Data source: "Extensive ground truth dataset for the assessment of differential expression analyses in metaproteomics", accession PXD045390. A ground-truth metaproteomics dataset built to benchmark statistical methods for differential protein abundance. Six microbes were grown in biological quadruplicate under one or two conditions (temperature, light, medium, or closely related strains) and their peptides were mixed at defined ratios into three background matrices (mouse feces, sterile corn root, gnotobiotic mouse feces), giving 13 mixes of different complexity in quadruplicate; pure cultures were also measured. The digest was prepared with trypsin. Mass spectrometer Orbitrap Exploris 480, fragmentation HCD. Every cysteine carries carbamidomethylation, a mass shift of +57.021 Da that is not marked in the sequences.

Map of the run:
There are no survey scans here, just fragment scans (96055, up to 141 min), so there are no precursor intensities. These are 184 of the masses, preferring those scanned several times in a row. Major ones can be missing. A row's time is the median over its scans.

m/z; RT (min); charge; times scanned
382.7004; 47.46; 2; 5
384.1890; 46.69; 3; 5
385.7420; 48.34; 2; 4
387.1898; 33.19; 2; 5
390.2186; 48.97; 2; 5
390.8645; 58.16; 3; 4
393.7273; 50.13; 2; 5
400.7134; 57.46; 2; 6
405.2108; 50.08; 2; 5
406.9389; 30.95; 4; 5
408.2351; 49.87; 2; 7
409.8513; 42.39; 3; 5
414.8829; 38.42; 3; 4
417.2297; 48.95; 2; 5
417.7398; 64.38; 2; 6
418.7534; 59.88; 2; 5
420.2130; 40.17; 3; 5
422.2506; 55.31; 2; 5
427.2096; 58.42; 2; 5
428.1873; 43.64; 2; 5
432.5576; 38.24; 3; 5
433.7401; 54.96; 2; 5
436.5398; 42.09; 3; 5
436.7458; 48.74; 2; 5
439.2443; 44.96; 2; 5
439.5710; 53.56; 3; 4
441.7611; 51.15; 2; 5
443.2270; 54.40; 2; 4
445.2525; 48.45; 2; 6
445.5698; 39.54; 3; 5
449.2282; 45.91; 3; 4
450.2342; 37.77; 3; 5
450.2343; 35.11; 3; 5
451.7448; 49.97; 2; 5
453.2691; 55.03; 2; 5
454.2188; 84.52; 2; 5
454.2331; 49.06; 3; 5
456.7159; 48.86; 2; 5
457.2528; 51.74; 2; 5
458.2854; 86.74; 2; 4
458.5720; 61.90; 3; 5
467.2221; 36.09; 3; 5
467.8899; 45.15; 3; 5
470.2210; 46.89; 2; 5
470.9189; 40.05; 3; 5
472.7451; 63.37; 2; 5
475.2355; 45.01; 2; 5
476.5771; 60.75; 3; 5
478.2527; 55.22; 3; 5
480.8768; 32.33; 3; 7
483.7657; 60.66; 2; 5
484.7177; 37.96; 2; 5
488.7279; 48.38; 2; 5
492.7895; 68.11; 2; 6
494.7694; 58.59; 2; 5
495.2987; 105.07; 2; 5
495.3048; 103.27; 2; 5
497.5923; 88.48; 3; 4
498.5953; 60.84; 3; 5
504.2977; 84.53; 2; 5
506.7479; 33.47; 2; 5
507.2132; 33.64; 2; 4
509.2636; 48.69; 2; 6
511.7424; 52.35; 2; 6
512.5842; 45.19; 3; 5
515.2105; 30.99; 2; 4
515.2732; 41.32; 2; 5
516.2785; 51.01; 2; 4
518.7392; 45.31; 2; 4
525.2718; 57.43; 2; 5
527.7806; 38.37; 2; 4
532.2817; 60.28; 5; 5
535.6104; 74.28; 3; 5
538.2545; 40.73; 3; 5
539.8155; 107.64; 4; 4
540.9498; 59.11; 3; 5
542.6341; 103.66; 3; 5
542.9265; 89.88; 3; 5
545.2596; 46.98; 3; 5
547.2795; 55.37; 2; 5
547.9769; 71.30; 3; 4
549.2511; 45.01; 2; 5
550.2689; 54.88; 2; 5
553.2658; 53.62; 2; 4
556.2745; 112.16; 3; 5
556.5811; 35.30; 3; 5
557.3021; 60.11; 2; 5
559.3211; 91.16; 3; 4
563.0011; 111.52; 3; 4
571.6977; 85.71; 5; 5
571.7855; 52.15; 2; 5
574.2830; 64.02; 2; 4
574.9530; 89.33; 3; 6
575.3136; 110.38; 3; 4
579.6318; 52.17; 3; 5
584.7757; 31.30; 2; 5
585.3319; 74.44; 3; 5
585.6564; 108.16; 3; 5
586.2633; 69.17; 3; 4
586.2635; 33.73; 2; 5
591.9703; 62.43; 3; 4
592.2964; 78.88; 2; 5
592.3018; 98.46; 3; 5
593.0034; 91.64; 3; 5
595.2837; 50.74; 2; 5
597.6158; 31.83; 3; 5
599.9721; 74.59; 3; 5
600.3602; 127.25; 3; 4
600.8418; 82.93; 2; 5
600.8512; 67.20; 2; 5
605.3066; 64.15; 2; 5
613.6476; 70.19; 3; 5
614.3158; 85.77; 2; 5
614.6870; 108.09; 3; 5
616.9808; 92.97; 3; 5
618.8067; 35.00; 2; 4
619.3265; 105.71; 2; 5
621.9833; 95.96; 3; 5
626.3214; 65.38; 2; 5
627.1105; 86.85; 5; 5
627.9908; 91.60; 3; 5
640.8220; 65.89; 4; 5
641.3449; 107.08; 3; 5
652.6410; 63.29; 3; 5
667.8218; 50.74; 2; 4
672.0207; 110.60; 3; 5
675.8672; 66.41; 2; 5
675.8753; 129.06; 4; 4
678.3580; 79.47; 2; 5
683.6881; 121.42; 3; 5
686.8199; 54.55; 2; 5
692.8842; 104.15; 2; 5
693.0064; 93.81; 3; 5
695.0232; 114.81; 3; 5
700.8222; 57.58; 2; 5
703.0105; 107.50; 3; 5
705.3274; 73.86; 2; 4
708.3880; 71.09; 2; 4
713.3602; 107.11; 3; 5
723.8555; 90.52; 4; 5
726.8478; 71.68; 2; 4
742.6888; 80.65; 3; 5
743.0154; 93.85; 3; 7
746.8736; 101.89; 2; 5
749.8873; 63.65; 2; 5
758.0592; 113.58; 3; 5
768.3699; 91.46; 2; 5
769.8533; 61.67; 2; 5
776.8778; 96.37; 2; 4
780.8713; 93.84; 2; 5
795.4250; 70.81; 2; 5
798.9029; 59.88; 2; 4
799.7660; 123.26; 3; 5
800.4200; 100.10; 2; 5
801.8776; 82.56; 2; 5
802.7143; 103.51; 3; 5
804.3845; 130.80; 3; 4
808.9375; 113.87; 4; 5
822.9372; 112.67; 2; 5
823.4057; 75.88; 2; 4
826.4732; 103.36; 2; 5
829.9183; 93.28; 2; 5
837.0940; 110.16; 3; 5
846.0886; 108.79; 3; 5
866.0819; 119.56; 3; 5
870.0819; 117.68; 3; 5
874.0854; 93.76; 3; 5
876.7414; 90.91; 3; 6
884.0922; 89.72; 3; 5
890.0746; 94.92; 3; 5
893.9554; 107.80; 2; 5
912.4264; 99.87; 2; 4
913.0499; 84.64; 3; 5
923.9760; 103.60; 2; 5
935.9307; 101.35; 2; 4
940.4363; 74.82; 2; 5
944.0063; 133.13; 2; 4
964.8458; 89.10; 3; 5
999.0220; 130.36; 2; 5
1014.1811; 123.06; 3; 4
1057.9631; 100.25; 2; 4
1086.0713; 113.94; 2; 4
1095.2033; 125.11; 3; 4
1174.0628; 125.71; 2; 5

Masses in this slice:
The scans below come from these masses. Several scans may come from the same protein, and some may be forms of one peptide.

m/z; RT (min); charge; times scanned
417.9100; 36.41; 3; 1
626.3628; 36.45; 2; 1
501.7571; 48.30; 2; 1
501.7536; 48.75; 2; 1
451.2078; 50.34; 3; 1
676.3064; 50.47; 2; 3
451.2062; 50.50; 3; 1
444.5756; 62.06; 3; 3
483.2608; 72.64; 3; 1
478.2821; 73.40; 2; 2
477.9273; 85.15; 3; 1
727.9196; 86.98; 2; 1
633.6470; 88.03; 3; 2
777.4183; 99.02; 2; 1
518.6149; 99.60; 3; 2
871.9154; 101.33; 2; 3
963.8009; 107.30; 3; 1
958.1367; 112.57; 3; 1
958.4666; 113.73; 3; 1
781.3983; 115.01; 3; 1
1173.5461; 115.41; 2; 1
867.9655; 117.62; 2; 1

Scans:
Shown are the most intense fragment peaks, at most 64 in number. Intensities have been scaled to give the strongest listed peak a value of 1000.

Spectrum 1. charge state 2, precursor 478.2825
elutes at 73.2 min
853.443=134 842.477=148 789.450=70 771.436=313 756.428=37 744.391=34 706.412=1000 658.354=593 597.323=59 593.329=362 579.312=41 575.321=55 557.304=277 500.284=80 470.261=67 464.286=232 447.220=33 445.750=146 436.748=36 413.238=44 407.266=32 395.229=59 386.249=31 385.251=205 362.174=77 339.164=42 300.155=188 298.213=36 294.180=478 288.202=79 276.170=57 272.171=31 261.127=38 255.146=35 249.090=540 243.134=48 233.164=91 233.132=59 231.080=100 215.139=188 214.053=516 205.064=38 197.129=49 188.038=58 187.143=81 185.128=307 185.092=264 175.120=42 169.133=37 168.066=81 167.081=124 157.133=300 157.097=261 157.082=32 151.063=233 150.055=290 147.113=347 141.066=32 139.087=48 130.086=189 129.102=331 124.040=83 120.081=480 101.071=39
Fragment annotation: y6 at 658.354, y7 at 771.436, b2 at 185.128, a2 at 157.133, y5 at 557.304, y3 at 385.251, y8 at 842.477, y4 at 500.284, y1 at 175.120, b3 at 298.213, y2-NH3 at 255.146, y2 at 272.171
Candidate: LAITGDLPR
Est. probability: 0.99
From: L,D-TPase catalytic domain-containing protein (RL1618A, Q1MIU6, Rhizobium johnstonii)
Another precursor seems to contribute: TM(ox)IEGIFK (2+), giving y1 at 147.113, b2 at 249.090, y2 at 294.180, b3 at 362.174, y3 at 407.266, y4 at 464.286, y5 at 593.329, y6 at 706.412, y7 at 853.443

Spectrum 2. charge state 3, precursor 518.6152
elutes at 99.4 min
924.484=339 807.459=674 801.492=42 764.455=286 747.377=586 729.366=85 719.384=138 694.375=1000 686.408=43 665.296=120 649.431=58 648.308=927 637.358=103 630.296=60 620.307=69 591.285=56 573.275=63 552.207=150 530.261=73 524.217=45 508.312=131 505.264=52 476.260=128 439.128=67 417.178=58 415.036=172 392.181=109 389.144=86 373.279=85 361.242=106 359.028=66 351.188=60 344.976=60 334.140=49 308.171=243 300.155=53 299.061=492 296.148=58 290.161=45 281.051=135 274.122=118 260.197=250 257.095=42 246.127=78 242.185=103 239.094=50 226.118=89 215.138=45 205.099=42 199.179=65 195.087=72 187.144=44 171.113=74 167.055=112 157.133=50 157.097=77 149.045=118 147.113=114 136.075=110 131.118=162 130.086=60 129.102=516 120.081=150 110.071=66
Fragment annotation: y6 at 694.375, b7 at 648.308, y7 at 807.459, b8 at 747.377, y1-H2O at 129.102, y2 at 260.197, b3 at 308.171, Imm-F at 120.081, a8 at 719.384, y4 at 508.312, b5 at 476.260, y1 at 147.113, y3 at 361.242, y2-H2O at 242.185, y5 at 637.358, b8-H2O at 729.366, GV internal at 157.097, GL internal at 171.113, b2 at 195.087, Imm-H at 110.071, b6-H2O at 573.275, y1-NH3 at 130.086, b7-H2O at 630.296, b6(2+) at 296.148, b6 at 591.285, LGE internal at 300.155, GEF internal at 334.140, b3-H2O at 290.161, TL internal at 215.138, TL-CO internal at 187.144
Candidate: HGLPADGVLGEFTLK
Est. probability: 0.99
From: L,D-TPase catalytic domain-containing protein (RL1618A, Q1MIU6, Rhizobium johnstonii)
Another precursor seems to contribute: LCDYILKL (2+), giving b2 at 274.122, y3 at 373.279, b4 at 552.207, y5 at 649.431, b5 at 665.296, y6 at 764.455, y7 at 924.484

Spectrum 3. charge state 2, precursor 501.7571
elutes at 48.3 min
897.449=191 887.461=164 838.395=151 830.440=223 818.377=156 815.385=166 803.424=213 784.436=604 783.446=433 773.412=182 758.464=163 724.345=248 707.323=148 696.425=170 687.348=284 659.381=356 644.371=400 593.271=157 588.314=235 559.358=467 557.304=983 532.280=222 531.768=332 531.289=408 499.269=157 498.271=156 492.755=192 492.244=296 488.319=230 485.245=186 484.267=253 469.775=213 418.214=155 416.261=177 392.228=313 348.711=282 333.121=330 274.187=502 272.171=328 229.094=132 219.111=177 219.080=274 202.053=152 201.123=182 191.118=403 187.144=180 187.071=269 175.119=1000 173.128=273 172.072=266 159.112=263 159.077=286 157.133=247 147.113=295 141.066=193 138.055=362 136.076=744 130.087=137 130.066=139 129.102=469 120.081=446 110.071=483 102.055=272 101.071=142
Fragment annotation: y1 at 175.119, y4 at 531.289, y5 at 644.371, parent-H2O(2+) at 492.244, Imm-E at 102.055, b2 at 172.072, y7 at 830.440, y6 at 773.412, y3 at 416.261, y8 at 887.461, Imm-Q at 101.071, b3 at 229.094
Candidate: NGGEIDLQR isolated at M+1
Est. probability: 0.85
Not ruled out: AM(ox)NIPADVR (confidence 0.10)
The evidence is split between these peptides.

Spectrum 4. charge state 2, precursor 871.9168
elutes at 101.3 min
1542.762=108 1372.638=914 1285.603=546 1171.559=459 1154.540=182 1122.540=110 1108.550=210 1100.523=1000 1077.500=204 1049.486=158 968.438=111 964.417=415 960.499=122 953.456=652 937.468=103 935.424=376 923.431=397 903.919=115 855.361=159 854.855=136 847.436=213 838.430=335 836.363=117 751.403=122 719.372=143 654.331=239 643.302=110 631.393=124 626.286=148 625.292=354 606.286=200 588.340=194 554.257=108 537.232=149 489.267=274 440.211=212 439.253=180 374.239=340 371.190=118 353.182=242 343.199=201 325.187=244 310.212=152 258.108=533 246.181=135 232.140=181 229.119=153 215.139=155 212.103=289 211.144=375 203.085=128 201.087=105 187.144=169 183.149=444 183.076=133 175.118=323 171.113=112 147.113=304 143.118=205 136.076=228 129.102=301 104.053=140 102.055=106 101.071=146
Fragment annotation: y10 at 1100.523, y13 at 1372.638, y9 at 953.456, y12 at 1285.603, b3 at 258.108, y11 at 1171.559, b7-H2O at 625.292, y4 at 374.239, y8 at 838.430, y1 at 147.113, y1-H2O at 129.102, y5 at 489.267, b4-H2O at 353.182, Imm-Y at 136.076, b5-H2O at 440.211, GL-CO internal at 143.118, a4 at 343.199, y6 at 588.340, y11-NH3 at 1154.540, y2 at 246.181, b2-H2O at 183.076, y7 at 751.403, b4 at 371.190, GL internal at 171.113, b7 at 643.302, b6-H2O at 554.257, a1 at 102.055, b2 at 201.087
Candidate: EAGLSNAFDSYVDGAVK
Est. probability: 0.99
From: L,D-TPase catalytic domain-containing protein (RL1618A, Q1MIU6, Rhizobium johnstonii)

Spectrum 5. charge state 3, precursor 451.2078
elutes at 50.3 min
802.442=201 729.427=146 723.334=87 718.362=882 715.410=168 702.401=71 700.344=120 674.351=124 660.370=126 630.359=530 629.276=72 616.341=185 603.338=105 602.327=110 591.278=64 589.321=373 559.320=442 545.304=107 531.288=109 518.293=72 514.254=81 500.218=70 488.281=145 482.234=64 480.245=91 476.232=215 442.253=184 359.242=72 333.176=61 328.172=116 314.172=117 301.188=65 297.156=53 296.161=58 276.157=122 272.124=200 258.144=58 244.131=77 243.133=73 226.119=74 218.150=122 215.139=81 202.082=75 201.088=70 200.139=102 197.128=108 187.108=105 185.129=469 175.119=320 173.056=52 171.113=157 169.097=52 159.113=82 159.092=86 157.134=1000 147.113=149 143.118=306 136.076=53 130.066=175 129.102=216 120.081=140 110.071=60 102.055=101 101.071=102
Fragment annotation: y1-H2O at 129.102, y1 at 147.113, Imm-F at 120.081, y2 at 218.150, b3 at 328.172, Imm-Q at 101.071, y2-H2O at 200.139, y4 at 480.245, y6 at 723.334, Imm-W at 159.092, b4 at 514.254, b5 at 629.276, y5-NH3 at 591.278, y3 at 333.176
Candidate: RGNWDDQFDAK
Est. probability: 0.90
From: L,D-TPase catalytic domain-containing protein (RL1618A, Q1MIU6, Rhizobium johnstonii)
Another precursor seems to contribute: ALEIAEEK (2+), giving b2 at 185.129, y2 at 276.157, b3 at 314.172, y4 at 476.232, y5 at 589.321, y6 at 718.362

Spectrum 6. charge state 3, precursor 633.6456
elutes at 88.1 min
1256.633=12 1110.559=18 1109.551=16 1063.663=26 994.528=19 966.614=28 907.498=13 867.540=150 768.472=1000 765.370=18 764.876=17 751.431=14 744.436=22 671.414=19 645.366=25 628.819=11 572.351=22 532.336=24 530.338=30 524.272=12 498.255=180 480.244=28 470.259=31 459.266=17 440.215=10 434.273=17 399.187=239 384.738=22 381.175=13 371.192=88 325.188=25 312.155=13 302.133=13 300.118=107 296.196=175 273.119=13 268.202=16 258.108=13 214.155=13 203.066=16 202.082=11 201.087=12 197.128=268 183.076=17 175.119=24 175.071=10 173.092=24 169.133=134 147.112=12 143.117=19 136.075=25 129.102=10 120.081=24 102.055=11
Relative to scan 4, this peptide measures about 156.10 Da heavier. Shared peaks include that scan's b2, b3 and b4. Shifted by that mass: that scan's y4 to 530.338 (y5 here), y5 to 645.366 (y6 here), y6 to 744.436 (y7 here), y7 to 907.498 (y8 here), y8 to 994.528 (y9 here).
Fragment annotation: b4 at 371.192, y5 at 530.338, y6 at 645.366, Imm-Y at 136.075, Imm-F at 120.081, a2 at 173.092, y1 at 175.119, y7 at 744.436, y9 at 994.528, y10 iso1 at 1110.559, b2-H2O at 183.076, y14(2+) at 764.876, y10 at 1109.551, b3 at 258.108, y8 at 907.498, y11 at 1256.633, b2 at 201.087, y11(2+) at 628.819, a1 at 102.055, b5-H2O at 440.215
Candidate: EAGLSNAFDSYVDGAVKR
Est. probability: 0.90
From: L,D-TPase catalytic domain-containing protein (RL1618A, Q1MIU6, Rhizobium johnstonii)
Another precursor seems to contribute: SDPVVPVIANVR (2+), giving b2 at 203.066, b3 at 300.118, b4 at 399.187, y4 at 459.266, b5 at 498.255, y5 at 572.351, y7 at 768.472, y8 at 867.540, y9 at 966.614, y10 at 1063.663

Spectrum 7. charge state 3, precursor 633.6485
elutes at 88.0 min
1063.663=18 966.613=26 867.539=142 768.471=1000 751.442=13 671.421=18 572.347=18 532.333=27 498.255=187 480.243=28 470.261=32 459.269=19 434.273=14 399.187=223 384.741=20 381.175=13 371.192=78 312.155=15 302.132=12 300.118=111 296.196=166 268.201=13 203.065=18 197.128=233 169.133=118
Fragment annotation: b4 at 371.192
Candidate: EAGLSNAFDSYVDGAVKR
Est. probability: 0.60
Not ruled out: something unlisted (confidence 0.40)
From: L,D-TPase catalytic domain-containing protein (RL1618A, Q1MIU6, Rhizobium johnstonii), if the peptide is right
Another precursor seems to contribute: SDPVVPVIANVR (2+), giving b2 at 203.065, b3 at 300.118, b4 at 399.187, y4 at 459.269, b5 at 498.255, y5 at 572.347, y6 at 671.421, y7 at 768.471, y8 at 867.539, y9 at 966.613, y10 at 1063.663

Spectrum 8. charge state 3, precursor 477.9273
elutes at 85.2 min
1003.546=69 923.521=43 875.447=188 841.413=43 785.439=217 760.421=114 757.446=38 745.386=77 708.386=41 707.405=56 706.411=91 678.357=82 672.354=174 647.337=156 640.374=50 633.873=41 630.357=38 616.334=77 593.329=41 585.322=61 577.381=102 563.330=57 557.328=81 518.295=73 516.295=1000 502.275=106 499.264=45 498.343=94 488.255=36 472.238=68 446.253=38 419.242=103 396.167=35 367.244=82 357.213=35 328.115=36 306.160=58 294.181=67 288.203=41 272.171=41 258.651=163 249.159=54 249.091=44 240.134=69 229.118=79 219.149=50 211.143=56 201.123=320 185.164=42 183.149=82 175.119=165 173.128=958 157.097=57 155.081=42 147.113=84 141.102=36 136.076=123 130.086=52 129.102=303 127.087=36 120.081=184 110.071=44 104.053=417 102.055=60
Fragment annotation: y4 at 516.295, a2 at 173.128, Imm-M at 104.053, b2 at 201.123, b7 at 785.439, y7 at 875.447, b6 at 672.354, y1 at 175.119, y4(2+) at 258.651, y5 at 647.337, y6 at 760.421, y8(2+) at 502.275, y3 at 419.242, PL-CO internal at 183.149, b5 at 557.328, VE internal at 229.118, y10(2+) at 616.334, y8 at 1003.546, VEKD internal at 472.238, Imm-E at 102.055, y2 at 306.160, PL internal at 211.143, y4-NH3 at 499.264, a7 at 757.446, KDIM internal at 488.255, VEK internal at 357.213
Candidate: SIVEKDIMPLMR
Est. probability: 0.99
From: L,D-TPase catalytic domain-containing protein (RL1618A, Q1MIU6, Rhizobium johnstonii)

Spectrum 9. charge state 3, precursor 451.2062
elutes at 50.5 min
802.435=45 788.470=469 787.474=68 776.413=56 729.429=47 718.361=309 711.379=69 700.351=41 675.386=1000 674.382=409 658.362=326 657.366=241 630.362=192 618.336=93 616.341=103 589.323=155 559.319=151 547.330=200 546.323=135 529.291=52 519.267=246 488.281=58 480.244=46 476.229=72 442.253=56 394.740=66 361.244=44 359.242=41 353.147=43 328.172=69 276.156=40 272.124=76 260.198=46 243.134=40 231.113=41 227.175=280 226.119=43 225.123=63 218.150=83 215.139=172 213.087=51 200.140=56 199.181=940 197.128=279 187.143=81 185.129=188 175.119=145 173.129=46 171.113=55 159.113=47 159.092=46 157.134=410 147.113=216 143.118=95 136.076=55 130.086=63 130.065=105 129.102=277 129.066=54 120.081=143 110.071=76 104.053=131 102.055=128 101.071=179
The same precursor as scan 5 and at about the same time. Recurring here: scan 5's b3, y1, y2 and y4.
Fragment annotation: y1-H2O at 129.102, y1 at 147.113, Imm-Q at 101.071, Imm-F at 120.081, y2 at 218.150, b3 at 328.172, y1-NH3 at 130.086, y2-H2O at 200.140, Imm-W at 159.092, y4 at 480.244
Candidate: RGNWDDQFDAK
Est. probability: 0.90
From: L,D-TPase catalytic domain-containing protein (RL1618A, Q1MIU6, Rhizobium johnstonii)

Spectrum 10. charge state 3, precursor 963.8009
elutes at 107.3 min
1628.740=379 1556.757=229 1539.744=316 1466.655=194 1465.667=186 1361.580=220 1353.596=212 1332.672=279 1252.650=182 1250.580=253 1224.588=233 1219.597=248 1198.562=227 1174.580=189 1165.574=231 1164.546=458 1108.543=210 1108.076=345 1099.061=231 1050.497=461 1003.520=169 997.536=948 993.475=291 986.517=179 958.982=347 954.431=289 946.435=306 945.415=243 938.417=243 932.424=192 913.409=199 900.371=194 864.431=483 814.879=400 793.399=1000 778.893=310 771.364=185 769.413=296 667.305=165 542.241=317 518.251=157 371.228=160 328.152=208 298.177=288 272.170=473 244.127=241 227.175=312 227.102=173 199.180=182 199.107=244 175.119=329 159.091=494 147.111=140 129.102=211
Fragment annotation: y6 at 793.399, b10 at 997.536, Imm-W at 159.091, y7 at 864.431, y9 at 1050.497, y10 at 1164.546, y1 at 175.119, PETVD internal at 542.241, b2 at 227.175, y16(2+) at 946.435, y8 at 993.475, PET internal at 328.152, y12 at 1465.667, a2 at 199.180, y11-NH3(2+) at 667.305
Candidate: LLDGKGNEVAPETVDWNGEAPNLM(ox)FR isolated at M+1
Est. probability: 0.60
Not ruled out: LIDGKGNEVAPETVDWNGEAPNLM(ox)FR isolated at M+1 (confidence 0.30)
The I/L forms fit the peaks equally well.
From: L,D-TPase catalytic domain-containing protein (RL1618A, Q1MIU6, Rhizobium johnstonii)

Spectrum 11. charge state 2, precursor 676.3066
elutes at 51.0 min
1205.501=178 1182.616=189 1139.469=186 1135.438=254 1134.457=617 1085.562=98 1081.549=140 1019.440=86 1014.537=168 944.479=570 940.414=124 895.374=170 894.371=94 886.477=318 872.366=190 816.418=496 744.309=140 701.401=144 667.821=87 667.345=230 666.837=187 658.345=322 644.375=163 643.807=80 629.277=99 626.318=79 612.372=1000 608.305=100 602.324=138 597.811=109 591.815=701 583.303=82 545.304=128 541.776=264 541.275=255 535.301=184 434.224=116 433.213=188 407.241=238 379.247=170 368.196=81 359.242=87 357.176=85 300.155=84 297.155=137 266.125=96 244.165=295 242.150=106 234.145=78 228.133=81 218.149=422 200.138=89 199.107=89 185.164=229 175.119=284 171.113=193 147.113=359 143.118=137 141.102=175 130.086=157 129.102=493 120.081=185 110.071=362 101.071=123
The same neutral mass as scan 5, at another charge. Recurring here: that scan's b5, y1 and y2.
Fragment annotation: b9 at 1134.457, y1-H2O at 129.102, y2 at 218.149, y1 at 147.113, b7 at 872.366, Imm-F at 120.081, b10 at 1205.501, y1-NH3 at 130.086, b6 at 744.309, Imm-Q at 101.071, y5 at 608.305, b5 at 629.277, y2-H2O at 200.138, b8 at 1019.440
Candidate: RGNWDDQFDAK
Est. probability: 0.99
From: L,D-TPase catalytic domain-containing protein (RL1618A, Q1MIU6, Rhizobium johnstonii)

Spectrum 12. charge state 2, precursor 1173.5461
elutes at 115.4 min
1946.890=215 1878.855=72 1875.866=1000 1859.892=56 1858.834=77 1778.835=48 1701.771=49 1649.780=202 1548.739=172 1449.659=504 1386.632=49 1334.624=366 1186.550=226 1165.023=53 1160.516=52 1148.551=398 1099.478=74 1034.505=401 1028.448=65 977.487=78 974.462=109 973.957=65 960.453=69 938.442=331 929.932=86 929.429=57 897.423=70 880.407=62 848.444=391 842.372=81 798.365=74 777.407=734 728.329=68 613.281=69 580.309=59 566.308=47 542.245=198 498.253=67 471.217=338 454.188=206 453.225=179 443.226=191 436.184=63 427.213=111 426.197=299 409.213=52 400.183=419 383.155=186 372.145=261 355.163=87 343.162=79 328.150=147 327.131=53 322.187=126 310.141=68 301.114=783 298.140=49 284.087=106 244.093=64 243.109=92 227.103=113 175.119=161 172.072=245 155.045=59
Fragment annotation: y16 at 1875.866, b3 at 301.114, y6 at 777.407, y12 at 1449.659, b4 at 400.183, y9 at 1034.505, y10 at 1148.551, y7 at 848.444, y11 at 1334.624, b5 at 471.217, y16(2+) at 938.442, b2 at 172.072, y17 at 1946.890, b5-NH3 at 454.188, y14 at 1649.780, PETVD internal at 542.245, a5 at 443.226, b4-NH3 at 383.155, y3 at 453.225, y13 at 1548.739, y1 at 175.119, PET internal at 328.150, y2 at 322.187, PE internal at 227.103, y17(2+) iso1 at 974.462, b3-NH3 at 284.087, GEAP internal at 355.163, y16-NH3(2+) at 929.932, NEV internal at 343.162, y8 at 977.487, y16-NH3 at 1858.834, b8 at 798.365, b9 at 897.423, y8-NH3 at 960.453, PETVDW internal at 728.329, PET-H2O internal at 310.141, y17(2+) at 973.957, NE internal at 244.093, b9-NH3 at 880.407, b2-NH3 at 155.045, y16-H2O(2+) at 929.429, parent-NH3(2+) at 1165.023, APE internal at 298.140, y15 at 1778.835, y4 at 566.308
Candidate: GNEVAPETVDWNGEAPNLMFR
Est. probability: 0.99
From: L,D-TPase catalytic domain-containing protein (RL1618A, Q1MIU6, Rhizobium johnstonii)

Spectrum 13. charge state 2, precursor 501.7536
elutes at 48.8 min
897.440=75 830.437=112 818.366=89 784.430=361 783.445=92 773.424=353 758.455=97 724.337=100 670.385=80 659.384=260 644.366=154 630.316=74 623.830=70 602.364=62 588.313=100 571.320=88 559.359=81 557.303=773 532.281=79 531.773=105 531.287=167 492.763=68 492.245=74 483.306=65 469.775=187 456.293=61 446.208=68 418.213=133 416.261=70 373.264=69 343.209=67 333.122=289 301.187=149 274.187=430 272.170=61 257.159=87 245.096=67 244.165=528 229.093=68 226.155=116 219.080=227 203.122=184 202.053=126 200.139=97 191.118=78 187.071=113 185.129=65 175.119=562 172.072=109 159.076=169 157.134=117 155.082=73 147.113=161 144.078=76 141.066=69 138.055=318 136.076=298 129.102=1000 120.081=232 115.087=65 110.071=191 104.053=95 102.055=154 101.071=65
Fragment annotation: y5 at 557.303, y1 at 175.119, y2 at 274.187, y7 at 784.430, b3 at 333.122, b2 at 219.080, a4 at 418.213, Imm-M at 104.053, y2-NH3 at 257.159, y6 at 670.385, b2-CH4SO at 155.082, b4 at 446.208
Candidate: AM(ox)NIPADVR
Est. probability: 0.99
From: L,D-TPase catalytic domain-containing protein (RL1618A, Q1MIU6, Rhizobium johnstonii)

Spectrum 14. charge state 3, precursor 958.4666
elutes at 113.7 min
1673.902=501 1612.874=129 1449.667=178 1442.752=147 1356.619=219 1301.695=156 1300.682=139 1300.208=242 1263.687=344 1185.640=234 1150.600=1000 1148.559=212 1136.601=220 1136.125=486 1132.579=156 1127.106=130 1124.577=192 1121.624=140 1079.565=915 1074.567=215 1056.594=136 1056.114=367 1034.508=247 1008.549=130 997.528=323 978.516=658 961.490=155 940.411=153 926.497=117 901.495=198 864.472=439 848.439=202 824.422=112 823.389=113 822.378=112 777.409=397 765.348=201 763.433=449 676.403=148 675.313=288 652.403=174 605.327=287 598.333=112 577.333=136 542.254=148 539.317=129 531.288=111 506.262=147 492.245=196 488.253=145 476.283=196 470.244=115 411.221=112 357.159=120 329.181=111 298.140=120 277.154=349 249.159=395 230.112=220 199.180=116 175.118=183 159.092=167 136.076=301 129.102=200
Fragment annotation: y6 at 777.409, b10 at 997.528, y9 at 1034.508, y10 at 1148.559, y7 at 848.439, y1 at 175.118, y12 at 1449.667, Imm-W at 159.092, b9 at 926.497, a2 at 199.180
Candidate: LLDGKGNEVAPETVDWNGEAPNLMFR isolated at M+1
Est. probability: 0.60
Not ruled out: LIDGKGNEVAPETVDWNGEAPNLMFR isolated at M+1 (confidence 0.30)
The I/L forms fit the peaks equally well.
From: L,D-TPase catalytic domain-containing protein (RL1618A, Q1MIU6, Rhizobium johnstonii)

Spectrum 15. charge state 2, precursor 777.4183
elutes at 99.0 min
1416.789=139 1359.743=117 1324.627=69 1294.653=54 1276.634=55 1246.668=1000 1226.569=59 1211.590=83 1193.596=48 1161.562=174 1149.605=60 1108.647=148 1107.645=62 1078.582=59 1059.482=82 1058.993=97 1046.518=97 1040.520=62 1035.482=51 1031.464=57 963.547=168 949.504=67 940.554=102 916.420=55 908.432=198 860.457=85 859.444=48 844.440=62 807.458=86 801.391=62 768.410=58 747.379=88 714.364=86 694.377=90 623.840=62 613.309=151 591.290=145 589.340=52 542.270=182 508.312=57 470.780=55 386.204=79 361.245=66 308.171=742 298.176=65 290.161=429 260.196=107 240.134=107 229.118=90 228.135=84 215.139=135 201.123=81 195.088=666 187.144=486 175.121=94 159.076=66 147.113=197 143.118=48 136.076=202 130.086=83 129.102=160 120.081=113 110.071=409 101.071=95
Same neutral mass as scan 2, in a different charge state and at about the same time. Shared peaks include scan 2's b6, b8, y1, y2, y3, y4, y6 and y7.
Fragment annotation: y12 at 1246.668, b3 at 308.171, b2 at 195.088, TL-CO internal at 187.144, b3-H2O at 290.161, Imm-H at 110.071, y1 at 147.113, y9 at 963.547, y1-H2O at 129.102, b6 at 591.290, y14 at 1416.789, TL internal at 215.139, y13 at 1359.743, Imm-F at 120.081, y2 at 260.196, b11 at 1046.518, y6 at 694.377, b8 at 747.379, y7 at 807.458, b9 at 860.457, y1-NH3 at 130.086, y3 at 361.245, y12(2+) at 623.840, y11 at 1149.605, y10 at 1078.582, parent-H2O(2+) at 768.410, y4 at 508.312, b13-H2O at 1276.634, b13 at 1294.653, b12 at 1193.596
Candidate: HGLPADGVLGEFTLK
Est. probability: 0.99
From: L,D-TPase catalytic domain-containing protein (RL1618A, Q1MIU6, Rhizobium johnstonii)

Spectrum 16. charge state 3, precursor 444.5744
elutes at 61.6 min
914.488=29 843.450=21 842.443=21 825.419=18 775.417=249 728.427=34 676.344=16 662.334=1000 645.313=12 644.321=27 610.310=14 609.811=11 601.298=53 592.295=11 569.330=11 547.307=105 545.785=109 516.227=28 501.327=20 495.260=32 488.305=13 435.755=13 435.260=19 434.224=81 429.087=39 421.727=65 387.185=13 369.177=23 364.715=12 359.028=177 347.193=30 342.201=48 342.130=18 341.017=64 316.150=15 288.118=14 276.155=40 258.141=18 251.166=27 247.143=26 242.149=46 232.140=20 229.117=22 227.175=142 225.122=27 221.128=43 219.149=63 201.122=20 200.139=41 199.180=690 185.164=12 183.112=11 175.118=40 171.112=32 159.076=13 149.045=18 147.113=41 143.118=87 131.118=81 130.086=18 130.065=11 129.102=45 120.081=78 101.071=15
Fragment annotation: y9(2+) at 545.785, Imm-F at 120.081, y7(2+) at 421.727, y10-NH3(2+) at 601.298, b2 at 242.149, y1 at 175.118, y8(2+) at 495.260, y4(2+) at 251.166, b2-NH3 at 225.122, y7 iso1 at 843.450, y7 at 842.443, y4 at 501.327, y7-NH3 at 825.419, Imm-Q at 101.071, y10(2+) iso1 at 610.310, y10(2+) at 609.811
Candidate: LQTFPEDLGRR
Est. probability: 0.90
From: L,D-TPase catalytic domain-containing protein (RL1618A, Q1MIU6, Rhizobium johnstonii)
Another precursor seems to contribute: LIDLSAEK (2+), giving y1 at 147.113, b2 at 227.175, y2 at 276.155, b3 at 342.201, y3 at 347.193, y4 at 434.224, y5 at 547.307, y6 at 662.334, y7 at 775.417

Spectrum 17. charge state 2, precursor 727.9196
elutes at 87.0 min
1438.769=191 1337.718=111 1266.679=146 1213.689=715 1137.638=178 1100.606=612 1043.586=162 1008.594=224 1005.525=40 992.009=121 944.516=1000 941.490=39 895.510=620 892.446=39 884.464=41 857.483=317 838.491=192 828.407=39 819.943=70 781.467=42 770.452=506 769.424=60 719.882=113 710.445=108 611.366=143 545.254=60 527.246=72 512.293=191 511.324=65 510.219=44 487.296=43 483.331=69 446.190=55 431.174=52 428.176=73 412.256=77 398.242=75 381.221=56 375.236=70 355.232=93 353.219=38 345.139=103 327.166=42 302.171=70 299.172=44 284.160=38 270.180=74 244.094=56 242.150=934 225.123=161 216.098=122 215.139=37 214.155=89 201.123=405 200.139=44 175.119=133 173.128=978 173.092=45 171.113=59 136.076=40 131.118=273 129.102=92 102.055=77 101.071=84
Fragment annotation: y9 at 944.516, b2 at 242.150, y12 at 1213.689, y11 at 1100.606, y7 at 770.452, y8 at 857.483, y10 at 1043.586, b2-NH3 at 225.123, y1 at 175.119, b3 at 355.232, a2 at 214.155, Imm-Q at 101.071, b4 at 412.256, QLGV internal at 398.242, LGV internal at 270.180, a5 at 483.331, b5 at 511.324, LG internal at 171.113, QLG internal at 299.172, y4 at 487.296, PSV internal at 284.160
Candidate: LQLGVSSPSVQALR
Est. probability: 0.99
From: L,D-TPase catalytic domain-containing protein (RL1618A, Q1MIU6, Rhizobium johnstonii)
Another precursor seems to contribute: TVTNETVTAEELGGAVVHTVR (3+), giving b2 at 201.123, b3 at 302.171, y3 at 375.236, y4 at 512.293, b5 at 545.254, y5 at 611.366, y7 at 781.467, y8 at 838.491, y9 at 895.510, y10 at 1008.594, y11 at 1137.638, y12 at 1266.679, y13 at 1337.718, y14 at 1438.769

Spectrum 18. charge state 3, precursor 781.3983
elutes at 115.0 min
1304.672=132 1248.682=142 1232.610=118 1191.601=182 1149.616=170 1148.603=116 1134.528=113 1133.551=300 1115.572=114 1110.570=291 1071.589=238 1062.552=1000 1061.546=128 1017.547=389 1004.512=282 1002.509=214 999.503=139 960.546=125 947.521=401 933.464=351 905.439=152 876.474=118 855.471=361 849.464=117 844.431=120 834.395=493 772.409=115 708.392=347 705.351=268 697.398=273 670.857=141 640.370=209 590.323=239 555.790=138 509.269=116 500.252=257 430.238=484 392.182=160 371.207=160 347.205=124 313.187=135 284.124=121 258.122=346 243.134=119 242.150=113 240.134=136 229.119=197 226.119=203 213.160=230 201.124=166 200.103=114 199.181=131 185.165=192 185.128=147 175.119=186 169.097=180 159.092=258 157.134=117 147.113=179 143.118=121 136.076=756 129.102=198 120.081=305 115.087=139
Fragment annotation: Imm-Y at 136.076, y8 at 834.395, b9 at 947.521, y9 at 933.464, b6 at 708.392, y11 at 1133.551, b10 at 1110.570, y10 at 1004.512, y7 at 705.351, y6 at 590.323, y1 at 175.119, YVE internal at 392.182, b17(2+) at 905.439, b10(2+) at 555.790, PAA internal at 240.134, y3 at 347.205, y12 at 1232.610, b8 at 876.474
Candidate: HLMVNIPAAYVEAVEDGSVATR
Est. probability: 0.99
From: L,D-TPase catalytic domain-containing protein (RL1618A, Q1MIU6, Rhizobium johnstonii)
Another precursor seems to contribute: WALEPAEIDGVSFK (2+), giving y1 at 147.113, b2 at 258.122, b3 at 371.207, b4 at 500.252, y10 at 1062.552, y12 at 1304.672

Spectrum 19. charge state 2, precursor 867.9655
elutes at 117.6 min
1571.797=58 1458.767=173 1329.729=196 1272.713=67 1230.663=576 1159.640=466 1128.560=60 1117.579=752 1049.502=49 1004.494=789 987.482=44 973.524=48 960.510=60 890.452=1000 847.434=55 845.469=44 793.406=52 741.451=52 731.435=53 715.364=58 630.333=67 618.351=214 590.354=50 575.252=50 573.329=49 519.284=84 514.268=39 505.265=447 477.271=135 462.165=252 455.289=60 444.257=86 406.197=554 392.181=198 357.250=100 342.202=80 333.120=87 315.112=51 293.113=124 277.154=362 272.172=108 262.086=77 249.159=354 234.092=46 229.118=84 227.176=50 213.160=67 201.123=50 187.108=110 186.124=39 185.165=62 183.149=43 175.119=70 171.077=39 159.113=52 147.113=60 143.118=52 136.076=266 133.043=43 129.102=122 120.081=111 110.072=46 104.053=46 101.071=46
Fragment annotation: y7 at 890.452, y8 at 1004.494, y9 at 1117.579, y10 at 1230.663, b3 at 406.197, b4 at 505.265, b2 at 277.154, a2 at 249.159, Imm-Y at 136.076, b5 at 618.351, YEV internal at 392.181, y11 at 1329.729, y12 at 1458.767, a4 at 477.271, YE internal at 293.113, y2 at 272.172, y4 at 444.257, EV internal at 229.118, EVI internal at 342.202, y1 at 175.119, VI internal at 213.160, y5 at 630.333, VI-CO internal at 185.165, EVIL internal at 455.289, b6 at 731.435, y6 at 793.406, EV-CO internal at 201.123, IL internal at 227.176, a5 at 590.354, b7 at 845.469
Candidate: IYEVILNPYWTAPR
Est. probability: 0.99
From: L,D-TPase catalytic domain-containing protein (RL1618A, Q1MIU6, Rhizobium johnstonii)

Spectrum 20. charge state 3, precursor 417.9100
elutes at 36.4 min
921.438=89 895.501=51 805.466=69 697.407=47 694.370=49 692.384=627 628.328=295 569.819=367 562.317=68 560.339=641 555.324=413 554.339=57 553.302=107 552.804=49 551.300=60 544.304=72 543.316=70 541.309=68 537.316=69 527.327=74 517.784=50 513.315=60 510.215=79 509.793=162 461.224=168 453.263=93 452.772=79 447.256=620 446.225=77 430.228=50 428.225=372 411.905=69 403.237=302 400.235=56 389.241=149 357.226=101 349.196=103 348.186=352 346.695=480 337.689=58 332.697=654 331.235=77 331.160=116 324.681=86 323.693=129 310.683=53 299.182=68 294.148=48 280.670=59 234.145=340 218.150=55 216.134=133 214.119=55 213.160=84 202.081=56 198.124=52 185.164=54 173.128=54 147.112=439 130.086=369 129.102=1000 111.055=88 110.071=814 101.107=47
Fragment annotation: y1-H2O at 129.102, Imm-H at 110.071, y5 at 560.339, b6 at 692.384, y4 at 447.256, b6(2+) at 346.695, y1 at 147.112, b5 at 555.324, y1-NH3 at 130.086, y10(2+) at 569.819, y3 at 348.186, y2 at 234.145, b7(2+) at 403.237, b9(2+) at 509.793, y2-H2O at 216.134, y3-NH3 at 331.160, b10(2+) at 553.302, b3 at 357.226, LV internal at 213.160, b8(2+) at 452.772, a5 at 527.327, b10-H2O(2+) at 544.304, y5-NH3 at 543.316, b7 at 805.466, parent-H2O(3+) at 411.905, b5-H2O at 537.316, y5(2+) at 280.670, b6-H2O(2+) at 337.689, NS internal at 202.081, VN internal at 214.119, LV-CO internal at 185.164, a2 at 173.128, y8 at 895.501, y9-NH3(2+) at 517.784, y4-NH3 at 430.228, Imm-K at 101.107
Candidate: LSRPTHLVNSK
Est. probability: 0.99
From: L,D-TPase catalytic domain-containing protein (RL1618A, Q1MIU6, Rhizobium johnstonii)

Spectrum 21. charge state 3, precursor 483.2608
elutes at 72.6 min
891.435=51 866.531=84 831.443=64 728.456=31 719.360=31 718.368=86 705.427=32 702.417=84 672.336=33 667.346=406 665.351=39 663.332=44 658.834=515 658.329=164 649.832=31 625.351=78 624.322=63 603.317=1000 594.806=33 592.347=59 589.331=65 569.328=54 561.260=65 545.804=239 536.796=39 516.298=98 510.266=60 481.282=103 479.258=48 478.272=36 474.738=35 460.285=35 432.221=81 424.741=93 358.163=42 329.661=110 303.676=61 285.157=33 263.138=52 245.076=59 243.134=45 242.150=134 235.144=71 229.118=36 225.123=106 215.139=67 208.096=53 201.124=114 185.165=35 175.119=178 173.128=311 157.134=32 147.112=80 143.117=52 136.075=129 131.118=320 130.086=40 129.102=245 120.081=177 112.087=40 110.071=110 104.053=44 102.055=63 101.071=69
Fragment annotation: y9(2+) at 603.317, y10-NH3(2+) at 658.834, y10(2+) at 667.346, y8(2+) at 545.804, y1 at 175.119, Imm-F at 120.081, b2 at 242.150, b2-NH3 at 225.123, y7(2+) at 481.282, y6(2+) at 424.741, y5-NH3 at 718.368, Imm-Q at 101.071, EL-CO internal at 215.139, y6-NH3 at 831.443, Imm-E at 102.055, y4(2+) at 303.676, DE internal at 245.076, EL internal at 243.134, DEL internal at 358.163, Imm-R-NH3 at 112.087, y8-H2O(2+) at 536.796, y9-NH3(2+) at 594.806
Candidate: LQDELLEFQRR isolated at M+1
Est. probability: 0.90
Another precursor seems to contribute: IDHLLLSPEAADR (3+), giving b2 at 229.118, y4 at 432.221, b4 at 479.258, y5 at 561.260, b5 at 592.347, b6 at 705.427

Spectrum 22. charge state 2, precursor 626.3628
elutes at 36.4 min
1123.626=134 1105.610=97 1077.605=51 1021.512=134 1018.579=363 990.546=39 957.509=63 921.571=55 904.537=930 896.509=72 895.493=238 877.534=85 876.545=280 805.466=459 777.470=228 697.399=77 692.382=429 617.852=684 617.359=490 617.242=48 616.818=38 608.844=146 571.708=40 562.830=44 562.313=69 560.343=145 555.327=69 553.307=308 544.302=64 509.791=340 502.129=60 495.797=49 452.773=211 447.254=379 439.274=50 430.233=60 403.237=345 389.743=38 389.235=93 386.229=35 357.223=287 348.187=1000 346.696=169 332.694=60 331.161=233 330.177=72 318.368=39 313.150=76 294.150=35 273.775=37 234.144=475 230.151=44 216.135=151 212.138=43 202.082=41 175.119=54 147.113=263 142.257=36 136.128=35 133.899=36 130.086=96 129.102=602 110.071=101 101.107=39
Same neutral mass as scan 20, at another charge and at about the same time. Recurring here: that scan's b9(2+), b10(2+), y1, y2, y3, y4, y5 and y8.
Fragment annotation: y3 at 348.187, b8 at 904.537, parent-NH3(2+) at 617.852, y1-H2O at 129.102, parent-H2O(2+) at 617.359, y2 at 234.144, b7 at 805.466, b6 at 692.382, y4 at 447.254, b9 at 1018.579, b7(2+) at 403.237, b9(2+) at 509.791, b10(2+) at 553.307, b3 at 357.223, a8 at 876.545, y1 at 147.113, y8 at 895.493, y3-NH3 at 331.161, a7 at 777.470, b8(2+) at 452.773, b6(2+) at 346.696, y2-H2O at 216.135, y5 at 560.343, Imm-H at 110.071, b10 at 1105.610, y1-NH3 at 130.086, y6 at 697.399, y3-H2O at 330.177, b5 at 555.327, b10-H2O(2+) at 544.302, y4-NH3 at 430.233, NS internal at 202.082, Imm-K at 101.107
Candidate: LSRPTHLVNSK
Est. probability: 0.99
From: L,D-TPase catalytic domain-containing protein (RL1618A, Q1MIU6, Rhizobium johnstonii)

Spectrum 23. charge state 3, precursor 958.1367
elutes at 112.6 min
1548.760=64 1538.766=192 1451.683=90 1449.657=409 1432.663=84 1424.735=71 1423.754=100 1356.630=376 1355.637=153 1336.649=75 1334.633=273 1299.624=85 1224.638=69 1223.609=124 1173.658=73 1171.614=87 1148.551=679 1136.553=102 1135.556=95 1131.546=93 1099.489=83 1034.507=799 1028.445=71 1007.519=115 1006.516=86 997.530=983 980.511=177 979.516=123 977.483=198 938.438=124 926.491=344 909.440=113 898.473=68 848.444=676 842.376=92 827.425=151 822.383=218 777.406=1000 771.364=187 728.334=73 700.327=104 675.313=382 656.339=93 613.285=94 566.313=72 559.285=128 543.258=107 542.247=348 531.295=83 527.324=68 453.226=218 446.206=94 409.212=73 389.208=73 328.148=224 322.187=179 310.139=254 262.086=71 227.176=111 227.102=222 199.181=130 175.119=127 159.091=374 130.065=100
Fragment annotation: y6 at 777.406, b10 at 997.530, y9 at 1034.507, y10 at 1148.551, y7 at 848.444, y12 at 1449.657, Imm-W at 159.091, PETVD internal at 542.247, b9 at 926.491, y11 at 1334.633, PET-H2O internal at 310.139, PET internal at 328.148, PE internal at 227.102, y3 at 453.226, y8 at 977.483, b15 at 1538.766, y2 at 322.187, b10-NH3 at 980.511, b8 at 827.425, a2 at 199.181, y1 at 175.119, y16(2+) at 938.438, b10-H2O at 979.516, b2 at 227.176, b14 at 1423.754, y6(2+) at 389.208, y4 at 566.313, b5 at 527.324
Candidate: LLDGKGNEVAPETVDWNGEAPNLMFR
Est. probability: 0.50
Not ruled out: LIDGKGNEVAPETVDWNGEAPNLMFR (confidence 0.50)
The I/L forms fit the peaks equally well.
From: L,D-TPase catalytic domain-containing protein (RL1618A, Q1MIU6, Rhizobium johnstonii)
Another precursor seems to contribute: ALM(ox)NLGYEALFPAEACK (2+), giving b4 at 446.206, y6 at 675.313, y7 at 822.383, y12 at 1355.637

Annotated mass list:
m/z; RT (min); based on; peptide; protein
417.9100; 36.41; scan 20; LSRPTHLVNSK; L,D-TPase catalytic domain-containing protein (Q1MIU6)
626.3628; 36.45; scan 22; LSRPTHLVNSK; L,D-TPase catalytic domain-containing protein (Q1MIU6)
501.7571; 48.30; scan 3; NGGEIDLQR isolated at M+1; -
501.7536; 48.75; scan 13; AM(ox)NIPADVR; L,D-TPase catalytic domain-containing protein (Q1MIU6)
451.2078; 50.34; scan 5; RGNWDDQFDAK; L,D-TPase catalytic domain-containing protein (Q1MIU6)
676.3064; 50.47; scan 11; RGNWDDQFDAK; L,D-TPase catalytic domain-containing protein (Q1MIU6)
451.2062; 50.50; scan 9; RGNWDDQFDAK; L,D-TPase catalytic domain-containing protein (Q1MIU6)
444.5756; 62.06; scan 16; LQTFPEDLGRR; L,D-TPase catalytic domain-containing protein (Q1MIU6)
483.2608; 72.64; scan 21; LQDELLEFQRR isolated at M+1; -
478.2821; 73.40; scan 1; LAITGDLPR; L,D-TPase catalytic domain-containing protein (Q1MIU6)
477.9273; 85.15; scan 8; SIVEKDIMPLMR; L,D-TPase catalytic domain-containing protein (Q1MIU6)
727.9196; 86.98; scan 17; LQLGVSSPSVQALR; L,D-TPase catalytic domain-containing protein (Q1MIU6)
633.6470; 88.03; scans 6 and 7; EAGLSNAFDSYVDGAVKR; L,D-TPase catalytic domain-containing protein (Q1MIU6)
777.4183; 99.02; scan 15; HGLPADGVLGEFTLK; L,D-TPase catalytic domain-containing protein (Q1MIU6)
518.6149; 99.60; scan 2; HGLPADGVLGEFTLK; L,D-TPase catalytic domain-containing protein (Q1MIU6)
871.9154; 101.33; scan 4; EAGLSNAFDSYVDGAVK; L,D-TPase catalytic domain-containing protein (Q1MIU6)
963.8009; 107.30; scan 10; LLDGKGNEVAPETVDWNGEAPNLM(ox)FR isolated at M+1 (I or L uncertain); L,D-TPase catalytic domain-containing protein (Q1MIU6)
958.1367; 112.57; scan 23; LLDGKGNEVAPETVDWNGEAPNLMFR (I or L uncertain); L,D-TPase catalytic domain-containing protein (Q1MIU6)
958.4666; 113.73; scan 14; LLDGKGNEVAPETVDWNGEAPNLMFR isolated at M+1 (I or L uncertain); L,D-TPase catalytic domain-containing protein (Q1MIU6)
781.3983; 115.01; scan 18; HLMVNIPAAYVEAVEDGSVATR; L,D-TPase catalytic domain-containing protein (Q1MIU6)
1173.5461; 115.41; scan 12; GNEVAPETVDWNGEAPNLMFR; L,D-TPase catalytic domain-containing protein (Q1MIU6)
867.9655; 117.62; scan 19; IYEVILNPYWTAPR; L,D-TPase catalytic domain-containing protein (Q1MIU6)

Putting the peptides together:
- Scans 1, 2, 4, 5, 6, 8, 9, 10, 11, 12, 13, 14, 15, 16, 17, 18, 19, 20, 22 and 23: 14 peptides of L,D-TPase catalytic domain-containing protein (RL1618A, Q1MIU6, Rhizobium johnstonii). These scans cover residues 46-56, 106-119, 122-148, 153-176, 187-219, 227-263 and 276-301 of its 433 residues. Scan 7 may belong here too.